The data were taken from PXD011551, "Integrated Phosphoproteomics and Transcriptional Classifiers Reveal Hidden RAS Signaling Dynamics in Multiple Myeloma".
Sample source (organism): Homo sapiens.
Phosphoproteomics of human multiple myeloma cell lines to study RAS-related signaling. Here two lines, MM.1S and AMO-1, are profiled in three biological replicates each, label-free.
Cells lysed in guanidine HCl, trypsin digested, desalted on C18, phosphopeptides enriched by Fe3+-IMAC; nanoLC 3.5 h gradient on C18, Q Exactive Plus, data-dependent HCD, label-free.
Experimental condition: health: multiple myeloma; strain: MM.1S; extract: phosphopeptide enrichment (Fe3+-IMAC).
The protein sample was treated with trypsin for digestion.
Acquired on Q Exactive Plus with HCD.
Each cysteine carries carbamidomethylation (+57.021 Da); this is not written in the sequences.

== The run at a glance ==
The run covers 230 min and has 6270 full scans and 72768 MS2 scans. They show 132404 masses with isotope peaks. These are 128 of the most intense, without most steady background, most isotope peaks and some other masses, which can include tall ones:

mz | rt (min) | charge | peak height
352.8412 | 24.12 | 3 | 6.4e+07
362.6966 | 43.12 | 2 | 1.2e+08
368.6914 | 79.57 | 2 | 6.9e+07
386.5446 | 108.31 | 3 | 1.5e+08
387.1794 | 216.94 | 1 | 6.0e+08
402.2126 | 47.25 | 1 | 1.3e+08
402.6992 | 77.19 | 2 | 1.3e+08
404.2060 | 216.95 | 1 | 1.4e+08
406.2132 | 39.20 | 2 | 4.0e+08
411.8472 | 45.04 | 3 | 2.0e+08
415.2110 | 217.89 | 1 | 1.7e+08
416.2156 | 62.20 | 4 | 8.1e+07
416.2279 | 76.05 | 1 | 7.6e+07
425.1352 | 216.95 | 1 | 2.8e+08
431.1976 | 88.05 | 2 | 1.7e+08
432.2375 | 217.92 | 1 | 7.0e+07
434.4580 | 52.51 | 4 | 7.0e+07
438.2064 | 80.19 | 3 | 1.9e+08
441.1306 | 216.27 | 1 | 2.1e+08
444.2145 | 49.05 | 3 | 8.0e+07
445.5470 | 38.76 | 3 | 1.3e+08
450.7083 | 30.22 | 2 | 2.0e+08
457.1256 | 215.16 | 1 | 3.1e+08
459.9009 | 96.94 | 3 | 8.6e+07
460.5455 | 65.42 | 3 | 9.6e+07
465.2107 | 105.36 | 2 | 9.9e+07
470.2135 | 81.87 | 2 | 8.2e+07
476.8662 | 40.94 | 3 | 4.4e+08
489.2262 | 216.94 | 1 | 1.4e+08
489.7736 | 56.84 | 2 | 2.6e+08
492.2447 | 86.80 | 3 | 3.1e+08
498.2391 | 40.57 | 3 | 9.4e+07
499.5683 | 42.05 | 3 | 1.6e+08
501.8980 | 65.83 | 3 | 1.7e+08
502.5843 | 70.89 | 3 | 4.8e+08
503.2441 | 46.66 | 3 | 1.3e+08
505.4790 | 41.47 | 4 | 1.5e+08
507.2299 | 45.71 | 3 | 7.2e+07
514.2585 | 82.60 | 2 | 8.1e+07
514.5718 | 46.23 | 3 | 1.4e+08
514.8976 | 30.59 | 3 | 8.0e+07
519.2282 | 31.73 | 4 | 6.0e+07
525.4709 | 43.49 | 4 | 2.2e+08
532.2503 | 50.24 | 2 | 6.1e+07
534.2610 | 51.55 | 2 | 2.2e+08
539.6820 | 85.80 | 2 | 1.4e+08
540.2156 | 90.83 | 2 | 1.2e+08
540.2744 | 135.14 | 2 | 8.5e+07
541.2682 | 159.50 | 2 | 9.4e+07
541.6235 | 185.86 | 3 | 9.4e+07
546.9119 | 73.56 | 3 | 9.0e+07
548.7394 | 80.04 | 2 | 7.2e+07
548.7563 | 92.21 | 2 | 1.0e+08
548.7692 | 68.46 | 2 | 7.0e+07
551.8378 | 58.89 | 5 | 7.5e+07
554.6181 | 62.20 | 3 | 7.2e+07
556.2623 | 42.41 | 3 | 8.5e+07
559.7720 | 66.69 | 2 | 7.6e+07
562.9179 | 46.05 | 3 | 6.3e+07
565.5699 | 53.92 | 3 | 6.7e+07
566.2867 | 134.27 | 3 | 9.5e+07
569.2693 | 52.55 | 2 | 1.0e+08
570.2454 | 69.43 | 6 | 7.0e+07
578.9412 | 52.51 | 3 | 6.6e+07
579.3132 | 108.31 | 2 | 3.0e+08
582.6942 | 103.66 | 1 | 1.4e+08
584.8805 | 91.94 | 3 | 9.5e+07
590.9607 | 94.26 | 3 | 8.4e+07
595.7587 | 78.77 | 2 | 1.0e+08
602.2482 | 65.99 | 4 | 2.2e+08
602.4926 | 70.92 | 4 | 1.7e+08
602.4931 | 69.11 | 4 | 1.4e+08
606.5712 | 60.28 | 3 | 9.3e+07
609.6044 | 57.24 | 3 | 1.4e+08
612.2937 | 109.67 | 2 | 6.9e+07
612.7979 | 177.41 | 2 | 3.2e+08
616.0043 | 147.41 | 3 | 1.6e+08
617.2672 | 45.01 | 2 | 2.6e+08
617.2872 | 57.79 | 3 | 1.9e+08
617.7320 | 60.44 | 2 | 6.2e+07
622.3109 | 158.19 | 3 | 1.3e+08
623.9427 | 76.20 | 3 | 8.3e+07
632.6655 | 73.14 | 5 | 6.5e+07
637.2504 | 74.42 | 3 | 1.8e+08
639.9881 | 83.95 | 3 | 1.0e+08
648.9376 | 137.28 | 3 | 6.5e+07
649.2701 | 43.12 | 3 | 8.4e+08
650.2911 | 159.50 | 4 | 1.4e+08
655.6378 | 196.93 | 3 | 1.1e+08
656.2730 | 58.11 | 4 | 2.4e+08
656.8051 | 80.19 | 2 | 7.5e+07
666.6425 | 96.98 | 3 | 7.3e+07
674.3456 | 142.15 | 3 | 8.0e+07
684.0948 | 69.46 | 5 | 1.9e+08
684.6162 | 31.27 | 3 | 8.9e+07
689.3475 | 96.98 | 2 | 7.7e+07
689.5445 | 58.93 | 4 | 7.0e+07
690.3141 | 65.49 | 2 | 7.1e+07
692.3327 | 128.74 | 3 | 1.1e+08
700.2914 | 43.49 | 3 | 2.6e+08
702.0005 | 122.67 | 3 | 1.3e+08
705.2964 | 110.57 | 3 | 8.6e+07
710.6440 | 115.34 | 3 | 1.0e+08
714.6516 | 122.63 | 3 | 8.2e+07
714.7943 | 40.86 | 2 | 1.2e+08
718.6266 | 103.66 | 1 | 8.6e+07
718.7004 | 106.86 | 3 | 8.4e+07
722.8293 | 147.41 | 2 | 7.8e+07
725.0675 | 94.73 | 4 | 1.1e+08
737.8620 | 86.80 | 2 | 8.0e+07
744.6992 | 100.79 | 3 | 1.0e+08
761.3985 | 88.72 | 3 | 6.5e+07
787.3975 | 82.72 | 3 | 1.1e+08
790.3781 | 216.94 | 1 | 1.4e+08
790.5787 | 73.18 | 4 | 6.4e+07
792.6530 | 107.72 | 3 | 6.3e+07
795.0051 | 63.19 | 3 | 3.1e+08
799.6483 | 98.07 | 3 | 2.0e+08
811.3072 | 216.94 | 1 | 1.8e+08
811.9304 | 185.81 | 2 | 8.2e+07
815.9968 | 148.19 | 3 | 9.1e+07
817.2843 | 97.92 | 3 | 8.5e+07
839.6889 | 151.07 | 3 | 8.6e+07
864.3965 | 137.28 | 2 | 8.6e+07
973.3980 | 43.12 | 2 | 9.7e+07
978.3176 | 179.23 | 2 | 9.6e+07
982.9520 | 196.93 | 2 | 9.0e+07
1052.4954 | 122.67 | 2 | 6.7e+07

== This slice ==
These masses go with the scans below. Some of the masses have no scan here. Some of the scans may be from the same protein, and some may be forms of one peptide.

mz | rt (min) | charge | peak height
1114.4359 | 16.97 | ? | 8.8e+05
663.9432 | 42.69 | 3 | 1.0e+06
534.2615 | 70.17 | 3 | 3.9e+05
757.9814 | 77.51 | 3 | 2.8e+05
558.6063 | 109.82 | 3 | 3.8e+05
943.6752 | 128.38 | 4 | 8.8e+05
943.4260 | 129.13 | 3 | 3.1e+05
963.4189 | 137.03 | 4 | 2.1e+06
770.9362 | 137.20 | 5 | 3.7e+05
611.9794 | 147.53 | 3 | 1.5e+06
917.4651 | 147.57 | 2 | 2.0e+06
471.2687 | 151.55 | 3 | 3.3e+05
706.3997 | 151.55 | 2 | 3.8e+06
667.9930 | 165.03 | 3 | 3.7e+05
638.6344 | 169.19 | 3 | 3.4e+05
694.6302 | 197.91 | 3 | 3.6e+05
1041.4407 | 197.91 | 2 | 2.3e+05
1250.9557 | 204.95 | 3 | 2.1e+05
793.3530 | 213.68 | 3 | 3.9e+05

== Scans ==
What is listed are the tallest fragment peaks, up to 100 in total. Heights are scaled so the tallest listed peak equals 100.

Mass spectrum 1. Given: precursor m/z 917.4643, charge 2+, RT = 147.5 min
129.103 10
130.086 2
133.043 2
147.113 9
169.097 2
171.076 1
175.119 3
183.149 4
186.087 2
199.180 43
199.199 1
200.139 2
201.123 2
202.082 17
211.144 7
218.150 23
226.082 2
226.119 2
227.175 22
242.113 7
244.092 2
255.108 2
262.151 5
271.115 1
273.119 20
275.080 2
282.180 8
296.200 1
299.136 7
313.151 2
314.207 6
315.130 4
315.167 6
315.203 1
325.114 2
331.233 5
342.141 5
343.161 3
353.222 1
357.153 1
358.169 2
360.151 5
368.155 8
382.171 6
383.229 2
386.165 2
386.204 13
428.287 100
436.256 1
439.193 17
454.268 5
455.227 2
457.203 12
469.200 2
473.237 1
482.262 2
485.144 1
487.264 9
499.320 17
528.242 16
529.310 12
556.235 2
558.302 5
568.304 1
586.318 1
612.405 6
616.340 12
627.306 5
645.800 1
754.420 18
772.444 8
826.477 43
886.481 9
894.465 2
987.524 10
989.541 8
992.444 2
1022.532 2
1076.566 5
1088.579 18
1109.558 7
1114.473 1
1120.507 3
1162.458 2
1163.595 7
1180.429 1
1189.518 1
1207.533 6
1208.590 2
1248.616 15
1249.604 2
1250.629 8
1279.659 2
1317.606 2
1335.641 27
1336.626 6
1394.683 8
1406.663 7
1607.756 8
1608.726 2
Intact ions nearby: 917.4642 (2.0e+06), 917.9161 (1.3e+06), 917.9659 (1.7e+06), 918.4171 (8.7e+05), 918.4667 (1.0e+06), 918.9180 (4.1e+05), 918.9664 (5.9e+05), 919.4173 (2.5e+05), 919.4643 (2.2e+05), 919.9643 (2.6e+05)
Fragment ions: 129.10: y1-H2O+, 130.09: y1-NH3+, 133.04: Imm-C(cam), 147.11: y1+, 169.10: internal-AP, 183.15: internal-PL-CO, 186.09: internal-NA, 199.18: a2+, 200.14: y2-H2O+, 201.12: y2-NH3+, 202.08: internal-SN, 211.14: internal-PL, 218.15: y2+, 227.18: b2+, 255.11: internal-SNA-H2O, 273.12: internal-SNA, 275.08: internal-NC, 282.18: internal-LAP, 296.20: b3-H2O+, 314.21: b3+, 315.17: internal-ISN, 331.23: y3+, 360.15: internal-SNAS, 386.20: internal-ISNA, 428.29: y4+, 482.26: b5-NH3+, 499.32: y5+, 568.30: b6-H2O+, 586.32: b6+, 612.41: y6+, 772.44: y7+, 886.48: y8+, 987.52: y9+, 1088.58: y10+, 1248.62: y11+, 1317.61: b12-H2O+, 1335.64: y12+, 1607.76: y15+
ID: IISNASCTTNCLAPLAK
Certainty: 0.99
Competing matches: none
Protein: Glyceraldehyde-3-phosphate dehydrogenase (GAPDH, P04406)

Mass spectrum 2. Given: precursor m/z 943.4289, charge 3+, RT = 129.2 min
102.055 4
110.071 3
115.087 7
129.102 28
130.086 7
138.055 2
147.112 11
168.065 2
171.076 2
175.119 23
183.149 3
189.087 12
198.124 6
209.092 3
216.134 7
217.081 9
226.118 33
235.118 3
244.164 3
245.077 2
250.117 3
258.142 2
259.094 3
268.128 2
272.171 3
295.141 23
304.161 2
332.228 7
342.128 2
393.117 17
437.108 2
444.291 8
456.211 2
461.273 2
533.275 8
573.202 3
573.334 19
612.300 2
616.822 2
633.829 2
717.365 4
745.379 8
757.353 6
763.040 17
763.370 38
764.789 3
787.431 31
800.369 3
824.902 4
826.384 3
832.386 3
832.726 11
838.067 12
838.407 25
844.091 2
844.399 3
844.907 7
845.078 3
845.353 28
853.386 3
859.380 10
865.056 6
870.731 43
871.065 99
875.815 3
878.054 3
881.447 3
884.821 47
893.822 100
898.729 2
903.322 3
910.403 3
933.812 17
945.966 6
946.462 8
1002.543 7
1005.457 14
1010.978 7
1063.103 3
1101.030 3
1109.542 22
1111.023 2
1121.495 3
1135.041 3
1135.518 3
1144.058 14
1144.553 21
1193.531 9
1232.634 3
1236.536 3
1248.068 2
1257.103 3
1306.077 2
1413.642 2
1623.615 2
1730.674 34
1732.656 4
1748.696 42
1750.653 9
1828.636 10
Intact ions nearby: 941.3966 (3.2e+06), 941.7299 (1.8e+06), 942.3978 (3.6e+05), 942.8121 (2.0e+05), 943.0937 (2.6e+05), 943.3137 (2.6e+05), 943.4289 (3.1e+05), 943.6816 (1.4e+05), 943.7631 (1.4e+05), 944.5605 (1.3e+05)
Fragment ions: 102.06: Imm-E, 129.10: y1-H2O+, 130.09: y1-NH3+, 147.11: y1+, 189.09: a2+, 217.08: b2+, 332.23: y3+, 461.27: y4+, 616.82: y11++, 787.43: y7+, 824.90: y15++, 870.73: y23+++, 871.07: y23+++ 13C, 881.45: y16++, 945.97: y17++, 946.46: y17++ 13C, 1002.54: y9+, 1101.03: y20-NH3++, 1109.54: y20++, 1144.06: y21-H3PO4++, 1144.55: y21-H3PO4++ 13C, 1232.63: y11+, 1248.07: y22-H2O++
ID: SEPQS[Phospho]PTEELSEAETESKPQTEGKK with an M+2 precursor
Certainty: 0.85
Competing matches: none
Protein: Sorting nexin-19 (SNX19, Q92543)

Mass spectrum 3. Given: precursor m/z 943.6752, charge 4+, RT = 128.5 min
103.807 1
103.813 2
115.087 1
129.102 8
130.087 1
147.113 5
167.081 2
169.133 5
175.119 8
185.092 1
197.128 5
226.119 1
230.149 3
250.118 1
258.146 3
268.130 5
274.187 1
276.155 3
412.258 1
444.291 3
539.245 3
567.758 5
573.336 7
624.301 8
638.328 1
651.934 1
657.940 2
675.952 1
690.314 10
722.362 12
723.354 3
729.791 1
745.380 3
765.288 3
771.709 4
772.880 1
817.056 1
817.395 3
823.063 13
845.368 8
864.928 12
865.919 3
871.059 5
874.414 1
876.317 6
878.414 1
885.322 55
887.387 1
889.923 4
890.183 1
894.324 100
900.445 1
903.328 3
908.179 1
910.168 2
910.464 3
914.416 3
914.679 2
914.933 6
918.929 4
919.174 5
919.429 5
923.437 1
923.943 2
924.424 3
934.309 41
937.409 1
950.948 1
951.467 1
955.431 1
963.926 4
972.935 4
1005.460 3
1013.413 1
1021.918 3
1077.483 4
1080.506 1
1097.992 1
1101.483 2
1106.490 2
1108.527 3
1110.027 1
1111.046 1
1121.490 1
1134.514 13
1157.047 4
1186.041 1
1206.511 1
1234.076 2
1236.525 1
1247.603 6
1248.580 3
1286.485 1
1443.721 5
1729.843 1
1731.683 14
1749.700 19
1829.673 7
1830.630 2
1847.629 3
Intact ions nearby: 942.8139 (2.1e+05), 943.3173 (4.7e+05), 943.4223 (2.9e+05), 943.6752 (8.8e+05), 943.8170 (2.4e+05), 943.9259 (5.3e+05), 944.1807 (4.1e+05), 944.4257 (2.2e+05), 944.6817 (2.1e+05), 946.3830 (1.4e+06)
Fragment ions: 129.10: y1-H2O+, 130.09: y1-NH3+, 147.11: y1+, 230.15: b2+, 258.15: y2-H2O+, 276.16: y2+, 412.26: b4-H3PO4+, 539.25: y10++, 567.76: y11++, 624.30: y12++, 638.33: b5+, 657.94: b19+++, 690.31: y6+, 722.36: y14++, 729.79: b13++, 771.71: y24+++, 772.88: y15++, 823.06: y26+++, 864.93: y17++, 900.45: y18++, 918.93: p-H3PO4++++, 919.17: p-H3PO4++++ 13C, 919.43: p-H3PO4++++ 13C2, 937.41: b19-H3PO4++, 972.94: b20-H3PO4++, 1013.41: b20-NH3++, 1021.92: b20++, 1077.48: y10+, 1080.51: b9+, 1108.53: y23++, 1134.51: y11+, 1157.05: y24++, 1206.51: b11-H3PO4+, 1234.08: y26++, 1247.60: y12+, 1286.49: b11-H2O+, 1443.72: y14+
ID: KTS[Phospho]IKSHMSGS[Phospho]PGPGGSNTAPSTPVIGGSDKPGMEEK with an M+1 precursor
Certainty: 0.55
Competing matches: KTS[Phospho]IKSHMS[Phospho]GSPGPGGSNTAPSTPVIGGSDKPGMEEK with an M+1 precursor (0.10); KTSIKS[Phospho]HMSGS[Phospho]PGPGGSNTAPSTPVIGGSDKPGMEEK with an M+1 precursor (0.05); KTS[Phospho]IKS[Phospho]HMSGSPGPGGSNTAPSTPVIGGSDKPGMEEK with an M+1 precursor (0.05)
These differ only in where the modification sits.
Protein: Extended synaptotagmin-2 (ESYT2, A0FGR8), if the peptide is right

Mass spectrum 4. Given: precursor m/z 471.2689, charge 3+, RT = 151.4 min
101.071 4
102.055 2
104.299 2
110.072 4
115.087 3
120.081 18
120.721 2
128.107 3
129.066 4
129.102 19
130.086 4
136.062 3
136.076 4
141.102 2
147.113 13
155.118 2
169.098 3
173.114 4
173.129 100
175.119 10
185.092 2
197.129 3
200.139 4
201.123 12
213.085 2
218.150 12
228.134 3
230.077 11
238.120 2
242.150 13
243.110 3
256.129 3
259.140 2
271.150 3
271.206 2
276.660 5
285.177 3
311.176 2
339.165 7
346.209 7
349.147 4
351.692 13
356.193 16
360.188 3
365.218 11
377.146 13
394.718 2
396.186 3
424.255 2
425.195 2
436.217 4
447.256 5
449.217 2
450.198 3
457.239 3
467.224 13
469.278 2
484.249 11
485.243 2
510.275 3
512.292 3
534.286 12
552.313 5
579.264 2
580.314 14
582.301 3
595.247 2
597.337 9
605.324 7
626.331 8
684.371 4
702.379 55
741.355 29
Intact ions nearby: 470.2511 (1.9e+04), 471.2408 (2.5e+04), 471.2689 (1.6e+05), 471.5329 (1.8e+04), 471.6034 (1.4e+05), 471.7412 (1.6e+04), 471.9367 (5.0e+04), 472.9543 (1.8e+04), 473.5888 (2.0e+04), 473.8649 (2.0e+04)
Fragment ions: 101.07: a2+, 129.07: b2+, 129.10: y1-H2O+, 130.09: y1-NH3+, 147.11: y1+, 200.14: y2-H2O+, 201.12: y2-NH3+, 218.15: y2+, 238.12: internal-PAS-H2O, 242.15: b3+, 256.13: internal-PAS, 346.21: y4+, 351.69: y8++, 356.19: internal-LQN, 447.26: y5+, 467.22: b5-NH3+, 469.28: internal-LQNI, 484.25: b5+, 534.29: y6+, 580.31: b6-NH3+, 597.34: b6+, 605.32: y7+, 684.37: y8-H2O+, 702.38: y8+
ID: GALQNIIPASTGAAK
Certainty: 0.99
Competing matches: none
Protein: Glyceraldehyde-3-phosphate dehydrogenase (GAPDH, P04406)

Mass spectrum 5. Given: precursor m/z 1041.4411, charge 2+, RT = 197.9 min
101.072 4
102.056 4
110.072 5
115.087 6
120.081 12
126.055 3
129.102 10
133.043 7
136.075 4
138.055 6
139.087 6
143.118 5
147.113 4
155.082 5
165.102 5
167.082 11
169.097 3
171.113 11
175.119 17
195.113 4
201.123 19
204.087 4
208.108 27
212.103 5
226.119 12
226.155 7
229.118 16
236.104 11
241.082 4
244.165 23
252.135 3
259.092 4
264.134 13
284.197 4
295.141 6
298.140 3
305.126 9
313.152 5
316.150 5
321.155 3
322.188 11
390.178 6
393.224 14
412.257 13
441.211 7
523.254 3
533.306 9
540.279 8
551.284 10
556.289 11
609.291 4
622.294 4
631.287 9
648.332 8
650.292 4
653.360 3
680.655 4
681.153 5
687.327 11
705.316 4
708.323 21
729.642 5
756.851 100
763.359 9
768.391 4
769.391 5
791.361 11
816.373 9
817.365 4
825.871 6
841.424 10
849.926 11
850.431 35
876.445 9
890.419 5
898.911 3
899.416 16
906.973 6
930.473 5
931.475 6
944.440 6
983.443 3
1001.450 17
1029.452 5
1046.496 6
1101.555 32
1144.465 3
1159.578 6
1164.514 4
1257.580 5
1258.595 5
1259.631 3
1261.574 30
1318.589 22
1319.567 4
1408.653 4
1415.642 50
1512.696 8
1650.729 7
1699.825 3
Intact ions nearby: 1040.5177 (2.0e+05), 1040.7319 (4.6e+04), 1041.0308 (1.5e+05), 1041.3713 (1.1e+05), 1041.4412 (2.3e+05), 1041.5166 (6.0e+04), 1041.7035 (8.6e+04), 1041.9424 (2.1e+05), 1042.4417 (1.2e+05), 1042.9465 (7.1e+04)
Fragment ions: 101.07: Imm-Q, 102.06: Imm-E, 120.08: Imm-F, 136.08: Imm-Y, 155.08: internal-PG, 175.12: y1+, 195.11: internal-PP, 201.12: a2+, 229.12: b2+, 252.14: internal-PPG, 298.14: b3-H2O+, 316.15: b3+, 322.19: y2+, 393.22: y3+, 556.29: y4+, 631.29: y10++, 687.33: y5+, 708.32: y12++, 756.85: y13++, 791.36: y14-H3PO4++, 816.37: y6+, 983.44: b10-H3PO4+, 1001.45: y8+, 1164.51: y9+, 1261.57: y10+, 1318.59: y11+, 1415.64: y12+, 1512.70: y13+
ID: DLSSS[Phospho]PPGPYGQEMYAFR
Certainty: 0.90
Competing matches: DLSS[Phospho]SPPGPYGQEMYAFR (0.05)
These differ only in where the modification sits.
Protein: 5'-AMP-activated protein kinase subunit beta-2 (PRKAB2, O43741)

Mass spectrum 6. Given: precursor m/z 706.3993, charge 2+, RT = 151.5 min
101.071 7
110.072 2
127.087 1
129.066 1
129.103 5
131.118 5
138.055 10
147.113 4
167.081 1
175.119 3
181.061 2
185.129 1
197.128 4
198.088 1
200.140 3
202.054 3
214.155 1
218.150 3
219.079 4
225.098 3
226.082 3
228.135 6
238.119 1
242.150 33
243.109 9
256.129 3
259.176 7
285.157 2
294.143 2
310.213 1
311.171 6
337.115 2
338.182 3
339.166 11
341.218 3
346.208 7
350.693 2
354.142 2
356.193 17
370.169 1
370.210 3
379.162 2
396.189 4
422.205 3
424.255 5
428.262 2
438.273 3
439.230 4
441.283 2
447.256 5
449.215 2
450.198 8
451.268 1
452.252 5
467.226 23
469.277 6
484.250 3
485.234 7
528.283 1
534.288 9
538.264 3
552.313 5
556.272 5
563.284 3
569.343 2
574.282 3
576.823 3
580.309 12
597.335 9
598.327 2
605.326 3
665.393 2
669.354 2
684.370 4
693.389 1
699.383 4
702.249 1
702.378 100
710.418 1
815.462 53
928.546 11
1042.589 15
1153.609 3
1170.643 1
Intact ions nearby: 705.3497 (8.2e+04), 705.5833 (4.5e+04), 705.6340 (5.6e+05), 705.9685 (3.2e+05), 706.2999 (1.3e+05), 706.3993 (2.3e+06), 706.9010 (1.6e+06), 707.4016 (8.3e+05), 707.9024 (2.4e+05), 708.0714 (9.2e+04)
The same neutral mass as scan 4, in a different charge state and at about the same time. Shared peaks include scan 4's b6+, y1+, y2+, y4+, y5+, y6+, y7+ and y8+.
Fragment ions: 101.07: a2+, 129.07: b2+, 129.10: y1-H2O+, 147.11: y1+, 185.13: internal-AL, 200.14: y2-H2O+, 214.16: a3+, 218.15: y2+, 228.14: internal-NI, 238.12: internal-PAS-H2O, 242.15: b3+, 243.11: internal-QN, 256.13: internal-PAS, 341.22: internal-NII, 346.21: y4+, 356.19: internal-LQN, 370.21: b4+, 438.27: internal-NIIP, 447.26: y5+, 467.23: b5-NH3+, 469.28: internal-LQNI, 484.25: b5+, 485.23: internal-PASTGA, 534.29: y6+, 569.34: a6+, 576.82: y12-H2O++, 580.31: b6-NH3+, 597.34: b6+, 605.33: y7+, 684.37: y8-H2O+, 693.39: b7-NH3+, 702.38: y8+, 710.42: b7+, 815.46: y9+, 928.55: y10+, 1042.59: y11+, 1170.64: y12+
ID: GALQNIIPASTGAAK
Certainty: 0.99
Competing matches: none
Protein: Glyceraldehyde-3-phosphate dehydrogenase (GAPDH, P04406)

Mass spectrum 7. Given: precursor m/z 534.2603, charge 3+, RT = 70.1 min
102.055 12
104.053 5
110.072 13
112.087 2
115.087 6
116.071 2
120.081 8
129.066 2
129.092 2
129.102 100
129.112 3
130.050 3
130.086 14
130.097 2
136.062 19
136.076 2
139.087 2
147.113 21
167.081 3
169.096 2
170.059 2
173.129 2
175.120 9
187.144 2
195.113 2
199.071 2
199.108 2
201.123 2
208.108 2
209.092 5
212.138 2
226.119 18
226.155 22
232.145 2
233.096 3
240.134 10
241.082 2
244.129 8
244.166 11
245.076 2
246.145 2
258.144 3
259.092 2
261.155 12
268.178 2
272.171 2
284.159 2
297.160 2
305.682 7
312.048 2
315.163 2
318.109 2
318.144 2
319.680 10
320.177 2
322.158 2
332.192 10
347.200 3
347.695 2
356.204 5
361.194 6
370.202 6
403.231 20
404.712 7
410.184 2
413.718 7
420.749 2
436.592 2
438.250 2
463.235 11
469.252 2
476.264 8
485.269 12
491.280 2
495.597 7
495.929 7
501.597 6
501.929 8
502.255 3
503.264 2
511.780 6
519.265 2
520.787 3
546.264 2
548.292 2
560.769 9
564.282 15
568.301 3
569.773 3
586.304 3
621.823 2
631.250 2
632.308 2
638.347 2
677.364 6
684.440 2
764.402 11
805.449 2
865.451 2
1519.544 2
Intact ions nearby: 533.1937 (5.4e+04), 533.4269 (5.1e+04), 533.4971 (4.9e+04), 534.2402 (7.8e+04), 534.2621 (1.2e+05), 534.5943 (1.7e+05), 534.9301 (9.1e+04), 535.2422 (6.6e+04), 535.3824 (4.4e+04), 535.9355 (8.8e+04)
Fragment ions: 104.05: Imm-M, 110.07: Imm-H, 112.09: Imm-R-NH3, 120.08: Imm-F, 129.10: y1-H2O+, 129.11: Imm-R, 130.09: y1-NH3+, 147.11: y1+, 244.13: y2-NH3+, 246.15: b4-H3PO4++, 261.16: y2+, 268.18: b2-NH3+, 315.16: y3-NH3+, 319.68: b5-H3PO4++, 332.19: y3+, 370.20: b6-H3PO4++, 410.18: b6-H2O++, 413.72: b7-H3PO4++, 463.24: y4+, 491.28: b4-H3PO4+, 501.60: p-H3PO4+++, 501.93: p-H3PO4+++ 13C, 520.79: b9-H3PO4++, 546.26: y5-H2O+, 560.77: b9-H2O++, 564.28: y5+, 569.77: b9++, 586.30: b10-H3PO4++, 621.82: b11-H3PO4++, 638.35: b5-H3PO4+, 677.36: y6+, 764.40: y7+, 865.45: y8+
ID: KRHS[Phospho]FTSLTMANK
Certainty: 0.99
Competing matches: none
Protein: E3 ubiquitin-protein ligase SH3RF1 (SH3RF1, Q7Z6J0)

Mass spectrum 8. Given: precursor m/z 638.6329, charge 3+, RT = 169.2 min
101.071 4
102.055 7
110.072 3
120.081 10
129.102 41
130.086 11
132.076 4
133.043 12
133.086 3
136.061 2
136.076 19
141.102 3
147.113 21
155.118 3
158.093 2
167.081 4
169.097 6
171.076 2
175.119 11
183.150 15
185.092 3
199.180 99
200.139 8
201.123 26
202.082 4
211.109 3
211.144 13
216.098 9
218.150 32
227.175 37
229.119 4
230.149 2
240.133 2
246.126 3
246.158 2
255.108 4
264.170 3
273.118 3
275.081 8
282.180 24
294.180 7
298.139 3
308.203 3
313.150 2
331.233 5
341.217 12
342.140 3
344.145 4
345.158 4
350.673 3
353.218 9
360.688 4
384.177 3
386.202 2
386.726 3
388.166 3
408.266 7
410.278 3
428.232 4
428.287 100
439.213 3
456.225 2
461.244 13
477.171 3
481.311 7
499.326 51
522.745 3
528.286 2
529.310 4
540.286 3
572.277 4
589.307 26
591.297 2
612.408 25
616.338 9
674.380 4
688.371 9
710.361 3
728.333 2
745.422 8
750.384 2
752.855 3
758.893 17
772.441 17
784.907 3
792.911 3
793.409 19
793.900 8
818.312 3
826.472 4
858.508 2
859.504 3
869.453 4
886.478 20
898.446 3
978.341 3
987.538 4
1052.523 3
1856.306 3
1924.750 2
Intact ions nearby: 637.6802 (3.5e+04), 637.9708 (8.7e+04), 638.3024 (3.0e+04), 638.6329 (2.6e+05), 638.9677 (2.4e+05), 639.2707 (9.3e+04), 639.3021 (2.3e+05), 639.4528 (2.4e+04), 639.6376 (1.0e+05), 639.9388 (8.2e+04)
Compared with scan 1, this peptide measures about 79.96 Da heavier. Shared peaks include that scan's y2+, y3+, y4+, y5+, y6+, y7+, y8+ and y9+.
Fragment ions: 129.10: y1-H2O+, 130.09: y1-NH3+, 133.04: Imm-C(cam), 141.10: internal-AP-CO, 147.11: y1+, 169.10: internal-AP, 183.15: internal-PL-CO, 199.18: a2+, 200.14: y2-H2O+, 201.12: y2-NH3+, 202.08: internal-SN, 211.14: internal-PL, 216.10: internal-TN, 218.15: y2+, 227.18: b2+, 255.11: internal-SNA-H2O, 273.12: internal-SNA, 275.08: internal-NC, 282.18: internal-LAP, 331.23: y3+, 345.16: internal-CLA, 353.22: internal-APLA, 386.20: internal-ISNA, 386.73: y7++, 388.17: internal-NCL, 410.28: y4-H2O+, 428.29: y4+, 499.33: y5+, 612.41: y6+, 728.33: b7-H3PO4+, 772.44: y7+, 869.45: y8-NH3+, 886.48: y8+, 987.54: y9+
ID: IISNAS[Phospho]CTTNCLAPLAK
Certainty: 0.80
Competing matches: IIS[Phospho]NASCTTNCLAPLAK (0.10); IISNASCT[Phospho]TNCLAPLAK (0.05)
These differ only in where the modification sits.
Protein: Glyceraldehyde-3-phosphate dehydrogenase (GAPDH, P04406)

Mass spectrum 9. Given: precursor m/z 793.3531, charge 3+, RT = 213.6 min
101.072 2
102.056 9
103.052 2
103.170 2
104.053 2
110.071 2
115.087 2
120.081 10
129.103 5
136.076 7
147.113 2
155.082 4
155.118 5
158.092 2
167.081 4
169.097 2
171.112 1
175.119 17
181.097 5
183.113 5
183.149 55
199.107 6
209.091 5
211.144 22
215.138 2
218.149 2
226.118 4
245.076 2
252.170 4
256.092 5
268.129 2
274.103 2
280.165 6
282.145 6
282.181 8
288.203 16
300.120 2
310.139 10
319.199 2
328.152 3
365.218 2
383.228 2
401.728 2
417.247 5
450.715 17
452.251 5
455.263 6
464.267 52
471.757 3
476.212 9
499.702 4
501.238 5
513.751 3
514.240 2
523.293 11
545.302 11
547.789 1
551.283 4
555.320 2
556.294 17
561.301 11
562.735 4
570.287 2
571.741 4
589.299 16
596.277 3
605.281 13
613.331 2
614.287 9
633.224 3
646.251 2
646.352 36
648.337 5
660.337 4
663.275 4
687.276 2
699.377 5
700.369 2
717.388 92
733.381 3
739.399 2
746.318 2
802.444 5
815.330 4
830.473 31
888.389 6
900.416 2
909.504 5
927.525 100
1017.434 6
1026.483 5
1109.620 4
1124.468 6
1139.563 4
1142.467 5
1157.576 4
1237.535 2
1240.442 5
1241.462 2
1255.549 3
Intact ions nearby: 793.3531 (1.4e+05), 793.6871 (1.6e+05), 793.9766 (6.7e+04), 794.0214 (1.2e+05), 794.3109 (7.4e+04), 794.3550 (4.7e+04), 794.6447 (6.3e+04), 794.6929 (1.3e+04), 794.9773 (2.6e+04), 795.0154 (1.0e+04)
Fragment ions: 101.07: Imm-Q, 102.06: a1+, 158.09: y1-NH3+, 175.12: y1+, 183.15: internal-LP-CO, 199.11: a2+, 209.09: b2-H2O+, 211.14: internal-LP, 282.18: internal-PIA, 288.20: y2+, 310.14: b3-H2O+, 328.15: b3+, 383.23: internal-PIAT, 417.25: y3+, 455.26: y8-H2O++, 464.27: y8++, 545.30: y4+, 555.32: y10-H3PO4++, 646.35: y5+, 687.28: b6-H2O+, 699.38: y6-H2O+, 700.37: y6-NH3+, 717.39: y6+, 830.47: y7+, 927.53: y8+, 1017.43: y17-NH3++, 1240.44: b11-H3PO4+
ID: EPTPS[Phospho]IAS[Phospho]DIS[Phospho]LPIATQELR
Certainty: 0.55
Competing matches: EPT[Phospho]PS[Phospho]IASDIS[Phospho]LPIATQELR (0.20); EPT[Phospho]PSIAS[Phospho]DIS[Phospho]LPIATQELR (0.20)
These differ only in where the modification sits.
Protein: Extended synaptotagmin-2 (ESYT2, A0FGR8)

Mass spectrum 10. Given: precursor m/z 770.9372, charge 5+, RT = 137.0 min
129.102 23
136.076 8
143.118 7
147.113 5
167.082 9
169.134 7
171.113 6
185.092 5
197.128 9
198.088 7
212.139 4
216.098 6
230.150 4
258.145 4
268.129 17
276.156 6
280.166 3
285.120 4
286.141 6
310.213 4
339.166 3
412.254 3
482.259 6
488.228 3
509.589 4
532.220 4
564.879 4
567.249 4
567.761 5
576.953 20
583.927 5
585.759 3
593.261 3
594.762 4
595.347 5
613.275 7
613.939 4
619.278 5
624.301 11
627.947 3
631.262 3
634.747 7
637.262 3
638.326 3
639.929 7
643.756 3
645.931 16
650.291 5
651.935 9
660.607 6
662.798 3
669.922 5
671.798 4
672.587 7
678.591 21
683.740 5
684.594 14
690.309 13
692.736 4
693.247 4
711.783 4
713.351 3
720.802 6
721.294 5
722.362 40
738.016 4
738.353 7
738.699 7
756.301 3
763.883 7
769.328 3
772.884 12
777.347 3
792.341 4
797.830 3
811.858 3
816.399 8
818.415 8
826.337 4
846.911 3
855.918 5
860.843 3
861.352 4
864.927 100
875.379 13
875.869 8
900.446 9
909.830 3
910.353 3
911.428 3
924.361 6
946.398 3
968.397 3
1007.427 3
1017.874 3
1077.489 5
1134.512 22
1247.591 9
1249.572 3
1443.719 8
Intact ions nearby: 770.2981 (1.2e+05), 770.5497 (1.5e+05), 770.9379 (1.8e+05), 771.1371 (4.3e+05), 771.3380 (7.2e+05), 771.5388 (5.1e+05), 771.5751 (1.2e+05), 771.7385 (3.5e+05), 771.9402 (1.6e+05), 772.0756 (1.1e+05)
Fragment ions: 129.10: y1-H2O+, 143.12: internal-IG-CO, 147.11: y1+, 167.08: internal-PS-H2O, 169.13: internal-PV-CO, 171.11: internal-IG, 185.09: internal-PS, 197.13: internal-PV, 198.09: internal-NT-H2O, 212.14: b2-H2O+, 216.10: internal-NT, 230.15: b2+, 258.15: y2-H2O+, 268.13: internal-PST-H2O, 276.16: y2+, 286.14: internal-PST, 310.21: internal-PVI, 412.25: b4-H3PO4+, 482.26: internal-PSTPV, 488.23: b8-H3PO4++, 564.88: b15+++, 567.76: y11++, 576.95: y17+++, 593.26: y5+, 595.35: internal-PSTPVI, 624.30: y12++, 638.33: b5+, 643.76: b11-H3PO4++, 683.74: b11-H2O++, 684.59: b19+++, 690.31: y6+, 692.74: b11++, 713.35: y14-H2O++, 722.36: y14++, 763.88: y15-H2O++, 772.88: y15++, 797.83: b15-H3PO4++, 816.40: y16++, 818.42: y7+, 826.34: b16-H3PO4++, 855.92: y17-H2O++, 864.93: y17++, 900.45: y18++, 909.83: b17-H2O++, 1017.87: b19-NH3++, 1077.49: y10+, 1134.51: y11+, 1247.59: y12+, 1443.72: y14+
ID: KTS[Phospho]IKS[Phospho]HMSGS[Phospho]PGPGGSNTAPSTPVIGGSDKPGMEEK
Certainty: 0.60
Competing matches: KTS[Phospho]IKS[Phospho]HMS[Phospho]GSPGPGGSNTAPSTPVIGGSDKPGMEEK (0.15); KTS[Phospho]IKSHMS[Phospho]GS[Phospho]PGPGGSNTAPSTPVIGGSDKPGMEEK (0.10)
These differ only in where the modification sits.
Protein: Extended synaptotagmin-2 (ESYT2, A0FGR8)

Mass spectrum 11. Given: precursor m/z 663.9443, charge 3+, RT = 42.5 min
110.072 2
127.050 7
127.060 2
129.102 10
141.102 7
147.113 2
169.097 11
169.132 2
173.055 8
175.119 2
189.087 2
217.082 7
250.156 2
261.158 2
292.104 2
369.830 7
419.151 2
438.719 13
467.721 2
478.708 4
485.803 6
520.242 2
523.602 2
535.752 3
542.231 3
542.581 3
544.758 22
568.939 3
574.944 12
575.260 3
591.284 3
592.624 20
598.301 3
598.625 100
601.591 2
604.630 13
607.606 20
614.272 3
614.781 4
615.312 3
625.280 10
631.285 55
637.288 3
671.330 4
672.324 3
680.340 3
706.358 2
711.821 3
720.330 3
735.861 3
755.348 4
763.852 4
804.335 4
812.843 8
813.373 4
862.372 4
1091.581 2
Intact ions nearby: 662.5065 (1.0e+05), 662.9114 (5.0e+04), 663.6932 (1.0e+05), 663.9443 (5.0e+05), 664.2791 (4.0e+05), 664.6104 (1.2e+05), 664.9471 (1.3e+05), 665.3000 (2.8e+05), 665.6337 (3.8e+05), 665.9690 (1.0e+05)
Fragment ions: 141.10: a2+, 169.10: b2+, 175.12: y1+, 250.16: b3-H2O+, 438.72: y9++, 520.24: y6+, 535.75: y11-H2O++, 544.76: y11++, 591.28: y7+, 631.29: p-H3PO4+++, 720.33: y8+, 804.34: b8-H3PO4+, 812.84: y16-H3PO4++, 862.37: y17-H3PO4++
ID: APVS[Phospho]GSRS[Phospho]PDREASGSGGR
Certainty: 0.50
Competing matches: APVSGS[Phospho]RS[Phospho]PDREASGSGGR (0.30); APVS[Phospho]GS[Phospho]RSPDREASGSGGR (0.05)
These differ only in where the modification sits.
Protein: NF-kappa-B-activating protein (NKAP, Q8N5F7)

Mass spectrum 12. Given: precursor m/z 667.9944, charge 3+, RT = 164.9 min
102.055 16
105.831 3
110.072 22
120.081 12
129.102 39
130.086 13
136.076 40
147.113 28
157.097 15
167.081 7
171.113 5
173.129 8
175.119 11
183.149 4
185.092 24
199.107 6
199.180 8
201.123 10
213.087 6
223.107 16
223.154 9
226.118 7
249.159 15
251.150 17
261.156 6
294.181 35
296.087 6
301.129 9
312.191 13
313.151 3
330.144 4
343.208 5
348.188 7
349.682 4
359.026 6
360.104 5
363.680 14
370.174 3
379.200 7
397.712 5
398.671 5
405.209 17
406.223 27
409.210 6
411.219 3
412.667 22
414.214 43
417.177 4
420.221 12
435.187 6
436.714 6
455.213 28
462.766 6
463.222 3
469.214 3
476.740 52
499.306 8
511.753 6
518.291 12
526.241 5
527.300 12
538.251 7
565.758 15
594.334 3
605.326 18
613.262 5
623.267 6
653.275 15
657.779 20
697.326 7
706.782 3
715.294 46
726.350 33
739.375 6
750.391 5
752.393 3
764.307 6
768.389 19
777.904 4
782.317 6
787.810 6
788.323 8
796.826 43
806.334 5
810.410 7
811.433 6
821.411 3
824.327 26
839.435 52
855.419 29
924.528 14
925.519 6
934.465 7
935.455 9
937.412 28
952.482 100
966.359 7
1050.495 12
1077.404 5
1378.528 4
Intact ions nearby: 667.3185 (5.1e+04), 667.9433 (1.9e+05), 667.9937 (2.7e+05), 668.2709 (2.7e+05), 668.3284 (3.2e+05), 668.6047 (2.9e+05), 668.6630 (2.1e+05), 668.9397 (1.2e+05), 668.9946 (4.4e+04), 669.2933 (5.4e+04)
Fragment ions: 129.10: y1-H2O+, 130.09: y1-NH3+, 136.08: Imm-Y, 147.11: y1+, 157.10: internal-PS-CO, 167.08: internal-PS-H2O, 171.11: internal-LG, 173.13: a2+, 185.09: internal-PS, 201.12: b2+, 261.16: y2+, 348.19: y3+, 363.68: b7-H3PO4++, 405.21: y4+, 412.67: b7++, 420.22: b8-H3PO4++, 435.19: internal-PSYS, 469.21: b8++, 476.74: y9++, 518.29: y5+, 605.33: y6+, 726.35: b7-H3PO4+, 768.39: y7+, 824.33: b7+, 839.44: b8-H3PO4+, 855.42: y8+, 934.47: y9-H2O+, 935.46: y9-NH3+, 937.41: b8+, 952.48: y9+, 1050.50: b9+
ID: LSGS[Phospho]RQDLIPSYSLGSNK
Certainty: 0.80
Competing matches: LS[Phospho]GSRQDLIPSYSLGSNK (0.20)
These differ only in where the modification sits.
Protein: Kinesin-like protein KIF13B (KIF13B, Q9NQT8)

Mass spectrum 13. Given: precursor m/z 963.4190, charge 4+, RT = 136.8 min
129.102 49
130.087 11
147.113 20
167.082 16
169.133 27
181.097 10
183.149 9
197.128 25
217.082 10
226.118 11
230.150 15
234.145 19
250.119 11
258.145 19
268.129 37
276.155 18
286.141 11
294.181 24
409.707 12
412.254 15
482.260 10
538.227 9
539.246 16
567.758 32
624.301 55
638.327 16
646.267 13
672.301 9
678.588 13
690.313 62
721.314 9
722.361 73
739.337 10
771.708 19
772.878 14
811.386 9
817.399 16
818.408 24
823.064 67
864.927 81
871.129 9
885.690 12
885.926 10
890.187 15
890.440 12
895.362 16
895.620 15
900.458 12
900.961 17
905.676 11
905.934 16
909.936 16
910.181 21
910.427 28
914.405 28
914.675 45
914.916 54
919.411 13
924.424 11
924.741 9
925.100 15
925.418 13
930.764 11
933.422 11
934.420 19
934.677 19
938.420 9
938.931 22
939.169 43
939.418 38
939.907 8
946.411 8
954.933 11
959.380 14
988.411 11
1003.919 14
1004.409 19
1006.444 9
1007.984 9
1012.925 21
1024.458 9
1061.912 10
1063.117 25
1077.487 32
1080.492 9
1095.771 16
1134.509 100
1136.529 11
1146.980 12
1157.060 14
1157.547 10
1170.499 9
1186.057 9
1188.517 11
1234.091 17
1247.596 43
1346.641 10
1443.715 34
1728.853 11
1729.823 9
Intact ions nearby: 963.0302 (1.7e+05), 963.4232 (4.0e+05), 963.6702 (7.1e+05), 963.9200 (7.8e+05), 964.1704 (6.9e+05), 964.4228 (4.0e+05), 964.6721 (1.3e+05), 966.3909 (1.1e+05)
Fragment ions: 129.10: y1-H2O+, 130.09: y1-NH3+, 147.11: y1+, 169.13: internal-PV-CO, 197.13: internal-PV, 230.15: b2+, 258.15: y2-H2O+, 268.13: internal-PST-H2O, 276.16: y2+, 286.14: internal-PST, 409.71: y7++, 412.25: b4-H3PO4+, 482.26: internal-PSTPV, 539.25: y10++, 567.76: y11++, 624.30: y12++, 638.33: b5+, 672.30: y6-H2O+, 690.31: y6+, 722.36: y14++, 771.71: y24+++, 772.88: y15++, 818.41: y7+, 823.06: y26+++, 864.93: y17++, 938.93: p-H3PO4++++, 1007.98: y20++, 1012.93: b20-H3PO4++, 1061.91: b20++, 1077.49: y10+, 1134.51: y11+, 1157.06: y24++, 1234.09: y26++, 1247.60: y12+, 1443.72: y14+, 1728.85: y17+
ID: KTS[Phospho]IKSHMS[Phospho]GS[Phospho]PGPGGSNTAPSTPVIGGSDKPGMEEK
Certainty: 0.50
Competing matches: KTS[Phospho]IKS[Phospho]HMSGS[Phospho]PGPGGSNTAPSTPVIGGSDKPGMEEK (0.25); KTSIKS[Phospho]HMS[Phospho]GS[Phospho]PGPGGSNTAPSTPVIGGSDKPGMEEK (0.10); KTS[Phospho]IKS[Phospho]HMS[Phospho]GSPGPGGSNTAPSTPVIGGSDKPGMEEK (0.05)
These differ only in where the modification sits.
Protein: Extended synaptotagmin-2 (ESYT2, A0FGR8)

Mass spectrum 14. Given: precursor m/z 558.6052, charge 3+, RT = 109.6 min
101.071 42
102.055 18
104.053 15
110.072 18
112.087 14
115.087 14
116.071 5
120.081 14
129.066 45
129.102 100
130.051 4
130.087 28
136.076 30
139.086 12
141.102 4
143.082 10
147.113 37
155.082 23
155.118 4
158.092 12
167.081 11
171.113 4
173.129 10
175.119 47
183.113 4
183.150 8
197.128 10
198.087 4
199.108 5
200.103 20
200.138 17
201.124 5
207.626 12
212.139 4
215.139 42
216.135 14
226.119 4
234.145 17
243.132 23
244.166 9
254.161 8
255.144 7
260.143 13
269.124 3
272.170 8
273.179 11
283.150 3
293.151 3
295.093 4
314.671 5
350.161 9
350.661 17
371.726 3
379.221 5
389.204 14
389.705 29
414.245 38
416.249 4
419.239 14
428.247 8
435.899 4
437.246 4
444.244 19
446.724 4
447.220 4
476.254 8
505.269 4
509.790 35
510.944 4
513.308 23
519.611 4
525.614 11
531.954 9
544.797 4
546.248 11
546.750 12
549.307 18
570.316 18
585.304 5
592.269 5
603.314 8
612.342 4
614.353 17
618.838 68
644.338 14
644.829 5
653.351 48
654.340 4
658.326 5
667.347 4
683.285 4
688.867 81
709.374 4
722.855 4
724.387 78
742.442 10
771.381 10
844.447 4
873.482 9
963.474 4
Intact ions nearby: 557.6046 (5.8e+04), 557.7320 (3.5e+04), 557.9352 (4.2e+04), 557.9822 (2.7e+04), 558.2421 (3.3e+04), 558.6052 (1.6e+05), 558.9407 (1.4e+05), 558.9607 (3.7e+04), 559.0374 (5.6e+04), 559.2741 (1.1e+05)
Fragment ions: 101.07: a2+, 102.06: Imm-E, 112.09: Imm-R-NH3, 129.07: b2+, 158.09: y1-NH3+, 175.12: y1+, 200.10: b3+, 207.63: y4++, 414.25: y4+, 570.32: y10++, 618.84: y11++, 644.34: y6+, 653.35: y12-H3PO4++, 688.87: y13-H3PO4++, 724.39: y14-H3PO4++
ID: GAAAS[Phospho]PPRELTEPAAR
Certainty: 0.99
Competing matches: none
Protein: Protein downstream neighbor of Son (DONSON, Q9NYP3)

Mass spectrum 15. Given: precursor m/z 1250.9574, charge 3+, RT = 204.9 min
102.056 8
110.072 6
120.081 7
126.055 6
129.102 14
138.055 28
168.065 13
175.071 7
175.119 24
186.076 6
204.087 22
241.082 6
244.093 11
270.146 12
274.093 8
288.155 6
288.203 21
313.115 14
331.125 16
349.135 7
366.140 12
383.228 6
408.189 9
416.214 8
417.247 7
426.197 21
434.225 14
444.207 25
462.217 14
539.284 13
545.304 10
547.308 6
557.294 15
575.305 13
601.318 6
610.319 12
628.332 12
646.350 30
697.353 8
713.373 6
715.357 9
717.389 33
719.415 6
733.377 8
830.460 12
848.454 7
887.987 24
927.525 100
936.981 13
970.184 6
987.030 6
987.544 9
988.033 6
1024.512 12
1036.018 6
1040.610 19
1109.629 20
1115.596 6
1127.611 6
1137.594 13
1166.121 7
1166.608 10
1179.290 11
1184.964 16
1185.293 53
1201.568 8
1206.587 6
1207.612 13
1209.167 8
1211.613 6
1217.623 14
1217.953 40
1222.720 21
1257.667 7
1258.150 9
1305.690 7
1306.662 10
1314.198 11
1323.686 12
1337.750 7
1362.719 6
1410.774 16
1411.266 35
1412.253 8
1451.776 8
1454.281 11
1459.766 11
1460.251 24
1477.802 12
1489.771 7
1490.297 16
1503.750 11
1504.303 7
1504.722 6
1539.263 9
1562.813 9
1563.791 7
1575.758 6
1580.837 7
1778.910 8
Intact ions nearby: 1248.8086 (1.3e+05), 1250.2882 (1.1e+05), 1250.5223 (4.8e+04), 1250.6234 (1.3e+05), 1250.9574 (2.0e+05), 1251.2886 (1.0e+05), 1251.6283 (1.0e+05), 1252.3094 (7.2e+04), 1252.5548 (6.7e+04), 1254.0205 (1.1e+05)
Fragment ions: 102.06: Imm-E, 110.07: Imm-H, 175.07: b2+, 175.12: y1+, 244.09: b3-H2O+, 270.15: internal-SSL-H2O, 288.16: internal-SSL, 288.20: y2+, 331.13: b4-H2O+, 349.14: b4+, 383.23: internal-PIAT, 417.25: y3+, 434.23: a5+, 444.21: b5-H2O+, 462.22: b5+, 545.30: y4+, 547.31: a6+, 557.29: b6-H2O+, 575.31: b6+, 628.33: b7-H2O+, 646.35: b7+, 715.36: b8-H2O+, 717.39: y6+, 733.38: b8+, 830.46: y7+, 927.53: y8+, 936.98: y17-H3PO4++, 1024.51: b11+, 1036.02: y19-H3PO4++, 1040.61: y9+, 1109.63: y10-H3PO4+, 1137.59: b12+, 1207.61: y10+, 1217.62: p-H3PO4+++, 1217.95: p-H3PO4+++ 13C, 1222.72: y11-H3PO4+, 1305.69: b14-H2O+, 1314.20: y24-H3PO4++, 1323.69: b14+, 1337.75: y12-H3PO4+, 1451.78: b15+, 1459.77: y27-H3PO4++, 1504.72: y13-H3PO4+, 1562.81: b16-H2O+, 1563.79: b16-NH3+, 1575.76: y14-H3PO4+, 1580.84: b16+, 1778.91: b18+
ID: SSSSLLASPGHISVKEPTPSIAS[Phospho]DIS[Phospho]LPIATQELR with an M+2 precursor
Certainty: 0.85
Competing matches: SSSSLLASPGHISVKEPTPS[Phospho]IASDIS[Phospho]LPIATQELR with an M+2 precursor (0.10)
These differ only in where the modification sits.
Protein: Extended synaptotagmin-2 (ESYT2, A0FGR8)

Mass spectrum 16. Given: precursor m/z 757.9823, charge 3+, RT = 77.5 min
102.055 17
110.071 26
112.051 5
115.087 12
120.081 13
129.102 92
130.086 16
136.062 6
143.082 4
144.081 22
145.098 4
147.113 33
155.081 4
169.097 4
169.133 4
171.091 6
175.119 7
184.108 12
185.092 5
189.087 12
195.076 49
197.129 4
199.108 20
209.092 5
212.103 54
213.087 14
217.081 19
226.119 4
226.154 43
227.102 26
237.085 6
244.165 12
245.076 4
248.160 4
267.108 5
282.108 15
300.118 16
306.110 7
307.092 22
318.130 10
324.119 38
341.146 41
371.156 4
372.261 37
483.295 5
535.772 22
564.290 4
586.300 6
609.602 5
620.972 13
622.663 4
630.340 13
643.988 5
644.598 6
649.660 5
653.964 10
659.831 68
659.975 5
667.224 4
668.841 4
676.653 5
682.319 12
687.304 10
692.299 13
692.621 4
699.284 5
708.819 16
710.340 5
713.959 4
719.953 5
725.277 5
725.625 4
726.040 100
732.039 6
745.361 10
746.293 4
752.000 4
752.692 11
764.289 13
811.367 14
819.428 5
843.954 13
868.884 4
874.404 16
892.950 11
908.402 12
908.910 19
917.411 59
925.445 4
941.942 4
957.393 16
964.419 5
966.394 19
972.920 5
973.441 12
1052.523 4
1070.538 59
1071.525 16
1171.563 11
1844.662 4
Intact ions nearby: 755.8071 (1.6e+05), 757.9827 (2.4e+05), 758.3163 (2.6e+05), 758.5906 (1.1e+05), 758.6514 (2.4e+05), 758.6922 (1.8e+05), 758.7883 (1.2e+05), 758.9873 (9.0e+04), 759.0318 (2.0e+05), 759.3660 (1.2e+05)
Fragment ions: 102.06: Imm-E, 110.07: Imm-H, 129.10: y1-H2O+, 130.09: y1-NH3+, 147.11: y1+, 184.11: a2+, 195.08: b2-NH3+, 212.10: b2+, 282.11: internal-PDS-H2O, 300.12: internal-PDS, 324.12: b3-NH3+, 341.15: b3+, 372.26: y3+, 483.30: y4-H2O+, 535.77: y9++, 630.34: y5+, 644.60: y16+++, 699.28: internal-PVEDEE, 710.34: y12-H3PO4++, 764.29: b13++, 811.37: y14-H3PO4++, 868.88: y15-H3PO4++, 917.41: y16-H3PO4++, 957.39: y16-H2O++, 966.39: y16++, 1052.52: y9-H2O+, 1070.54: y9+
ID: NPEPDSDEHT[Phospho]PVEDEEPKK
Certainty: 0.80
Competing matches: NPEPDS[Phospho]DEHTPVEDEEPKK (0.20)
These differ only in where the modification sits.
Protein: NF-kappa-B-activating protein (NKAP, Q8N5F7)

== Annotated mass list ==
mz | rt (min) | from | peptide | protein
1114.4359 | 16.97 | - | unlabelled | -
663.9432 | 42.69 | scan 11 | APVS[Phospho]GSRS[Phospho]PDREASGSGGR (site uncertain) | NKAP
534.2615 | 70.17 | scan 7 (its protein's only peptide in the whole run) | KRHS[Phospho]FTSLTMANK | SH3RF1 (rests on one peptide)
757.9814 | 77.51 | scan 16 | NPEPDSDEHT[Phospho]PVEDEEPKK (site uncertain) | NKAP
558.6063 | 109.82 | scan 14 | GAAAS[Phospho]PPRELTEPAAR | DONSON
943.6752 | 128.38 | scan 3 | KTS[Phospho]IKSHMSGS[Phospho]PGPGGSNTAPSTPVIGGSDKPGMEEK with an M+1 precursor (uncertain) | ESYT2, if the peptide is right
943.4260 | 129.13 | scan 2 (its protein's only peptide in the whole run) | SEPQS[Phospho]PTEELSEAETESKPQTEGKK with an M+2 precursor | SNX19 (rests on one peptide)
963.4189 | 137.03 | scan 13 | KTS[Phospho]IKSHMS[Phospho]GS[Phospho]PGPGGSNTAPSTPVIGGSDKPGMEEK (site uncertain) | ESYT2
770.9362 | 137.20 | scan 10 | KTS[Phospho]IKS[Phospho]HMSGS[Phospho]PGPGGSNTAPSTPVIGGSDKPGMEEK (site uncertain) | ESYT2
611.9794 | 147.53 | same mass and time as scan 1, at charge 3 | IISNASCTTNCLAPLAK | GAPDH
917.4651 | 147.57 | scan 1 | IISNASCTTNCLAPLAK | GAPDH
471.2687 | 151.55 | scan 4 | GALQNIIPASTGAAK | GAPDH
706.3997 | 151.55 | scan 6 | GALQNIIPASTGAAK | GAPDH
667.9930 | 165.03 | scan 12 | LSGS[Phospho]RQDLIPSYSLGSNK (site uncertain) | KIF13B
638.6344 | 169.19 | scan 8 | IISNAS[Phospho]CTTNCLAPLAK (site uncertain) | GAPDH
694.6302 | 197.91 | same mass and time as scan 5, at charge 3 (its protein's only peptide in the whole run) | DLSSS[Phospho]PPGPYGQEMYAFR (site uncertain) | PRKAB2 (rests on one peptide)
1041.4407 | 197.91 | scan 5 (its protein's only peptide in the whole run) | DLSSS[Phospho]PPGPYGQEMYAFR (site uncertain) | PRKAB2 (rests on one peptide)
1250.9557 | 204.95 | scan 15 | SSSSLLASPGHISVKEPTPSIAS[Phospho]DIS[Phospho]LPIATQELR with an M+2 precursor (site uncertain) | ESYT2
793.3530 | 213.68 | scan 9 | EPTPS[Phospho]IAS[Phospho]DIS[Phospho]LPIATQELR (site uncertain) | ESYT2

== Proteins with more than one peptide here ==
- Scans 1, 4, 6 and 8: 2 peptides of Glyceraldehyde-3-phosphate dehydrogenase (GAPDH, P04406). These scans cover residues 146-162 and 201-215 of its 335 residues.
- Scans 9, 10, 13 and 15: 3 peptides of Extended synaptotagmin-2 (ESYT2, A0FGR8). These scans cover residues 683-719 and 736-770 of its 921 residues. Scan 3 may belong here too.
- Scans 11 and 16: 2 peptides of NF-kappa-B-activating protein (NKAP, Q8N5F7). These scans cover residues 2-20 and 152-170 of its 415 residues.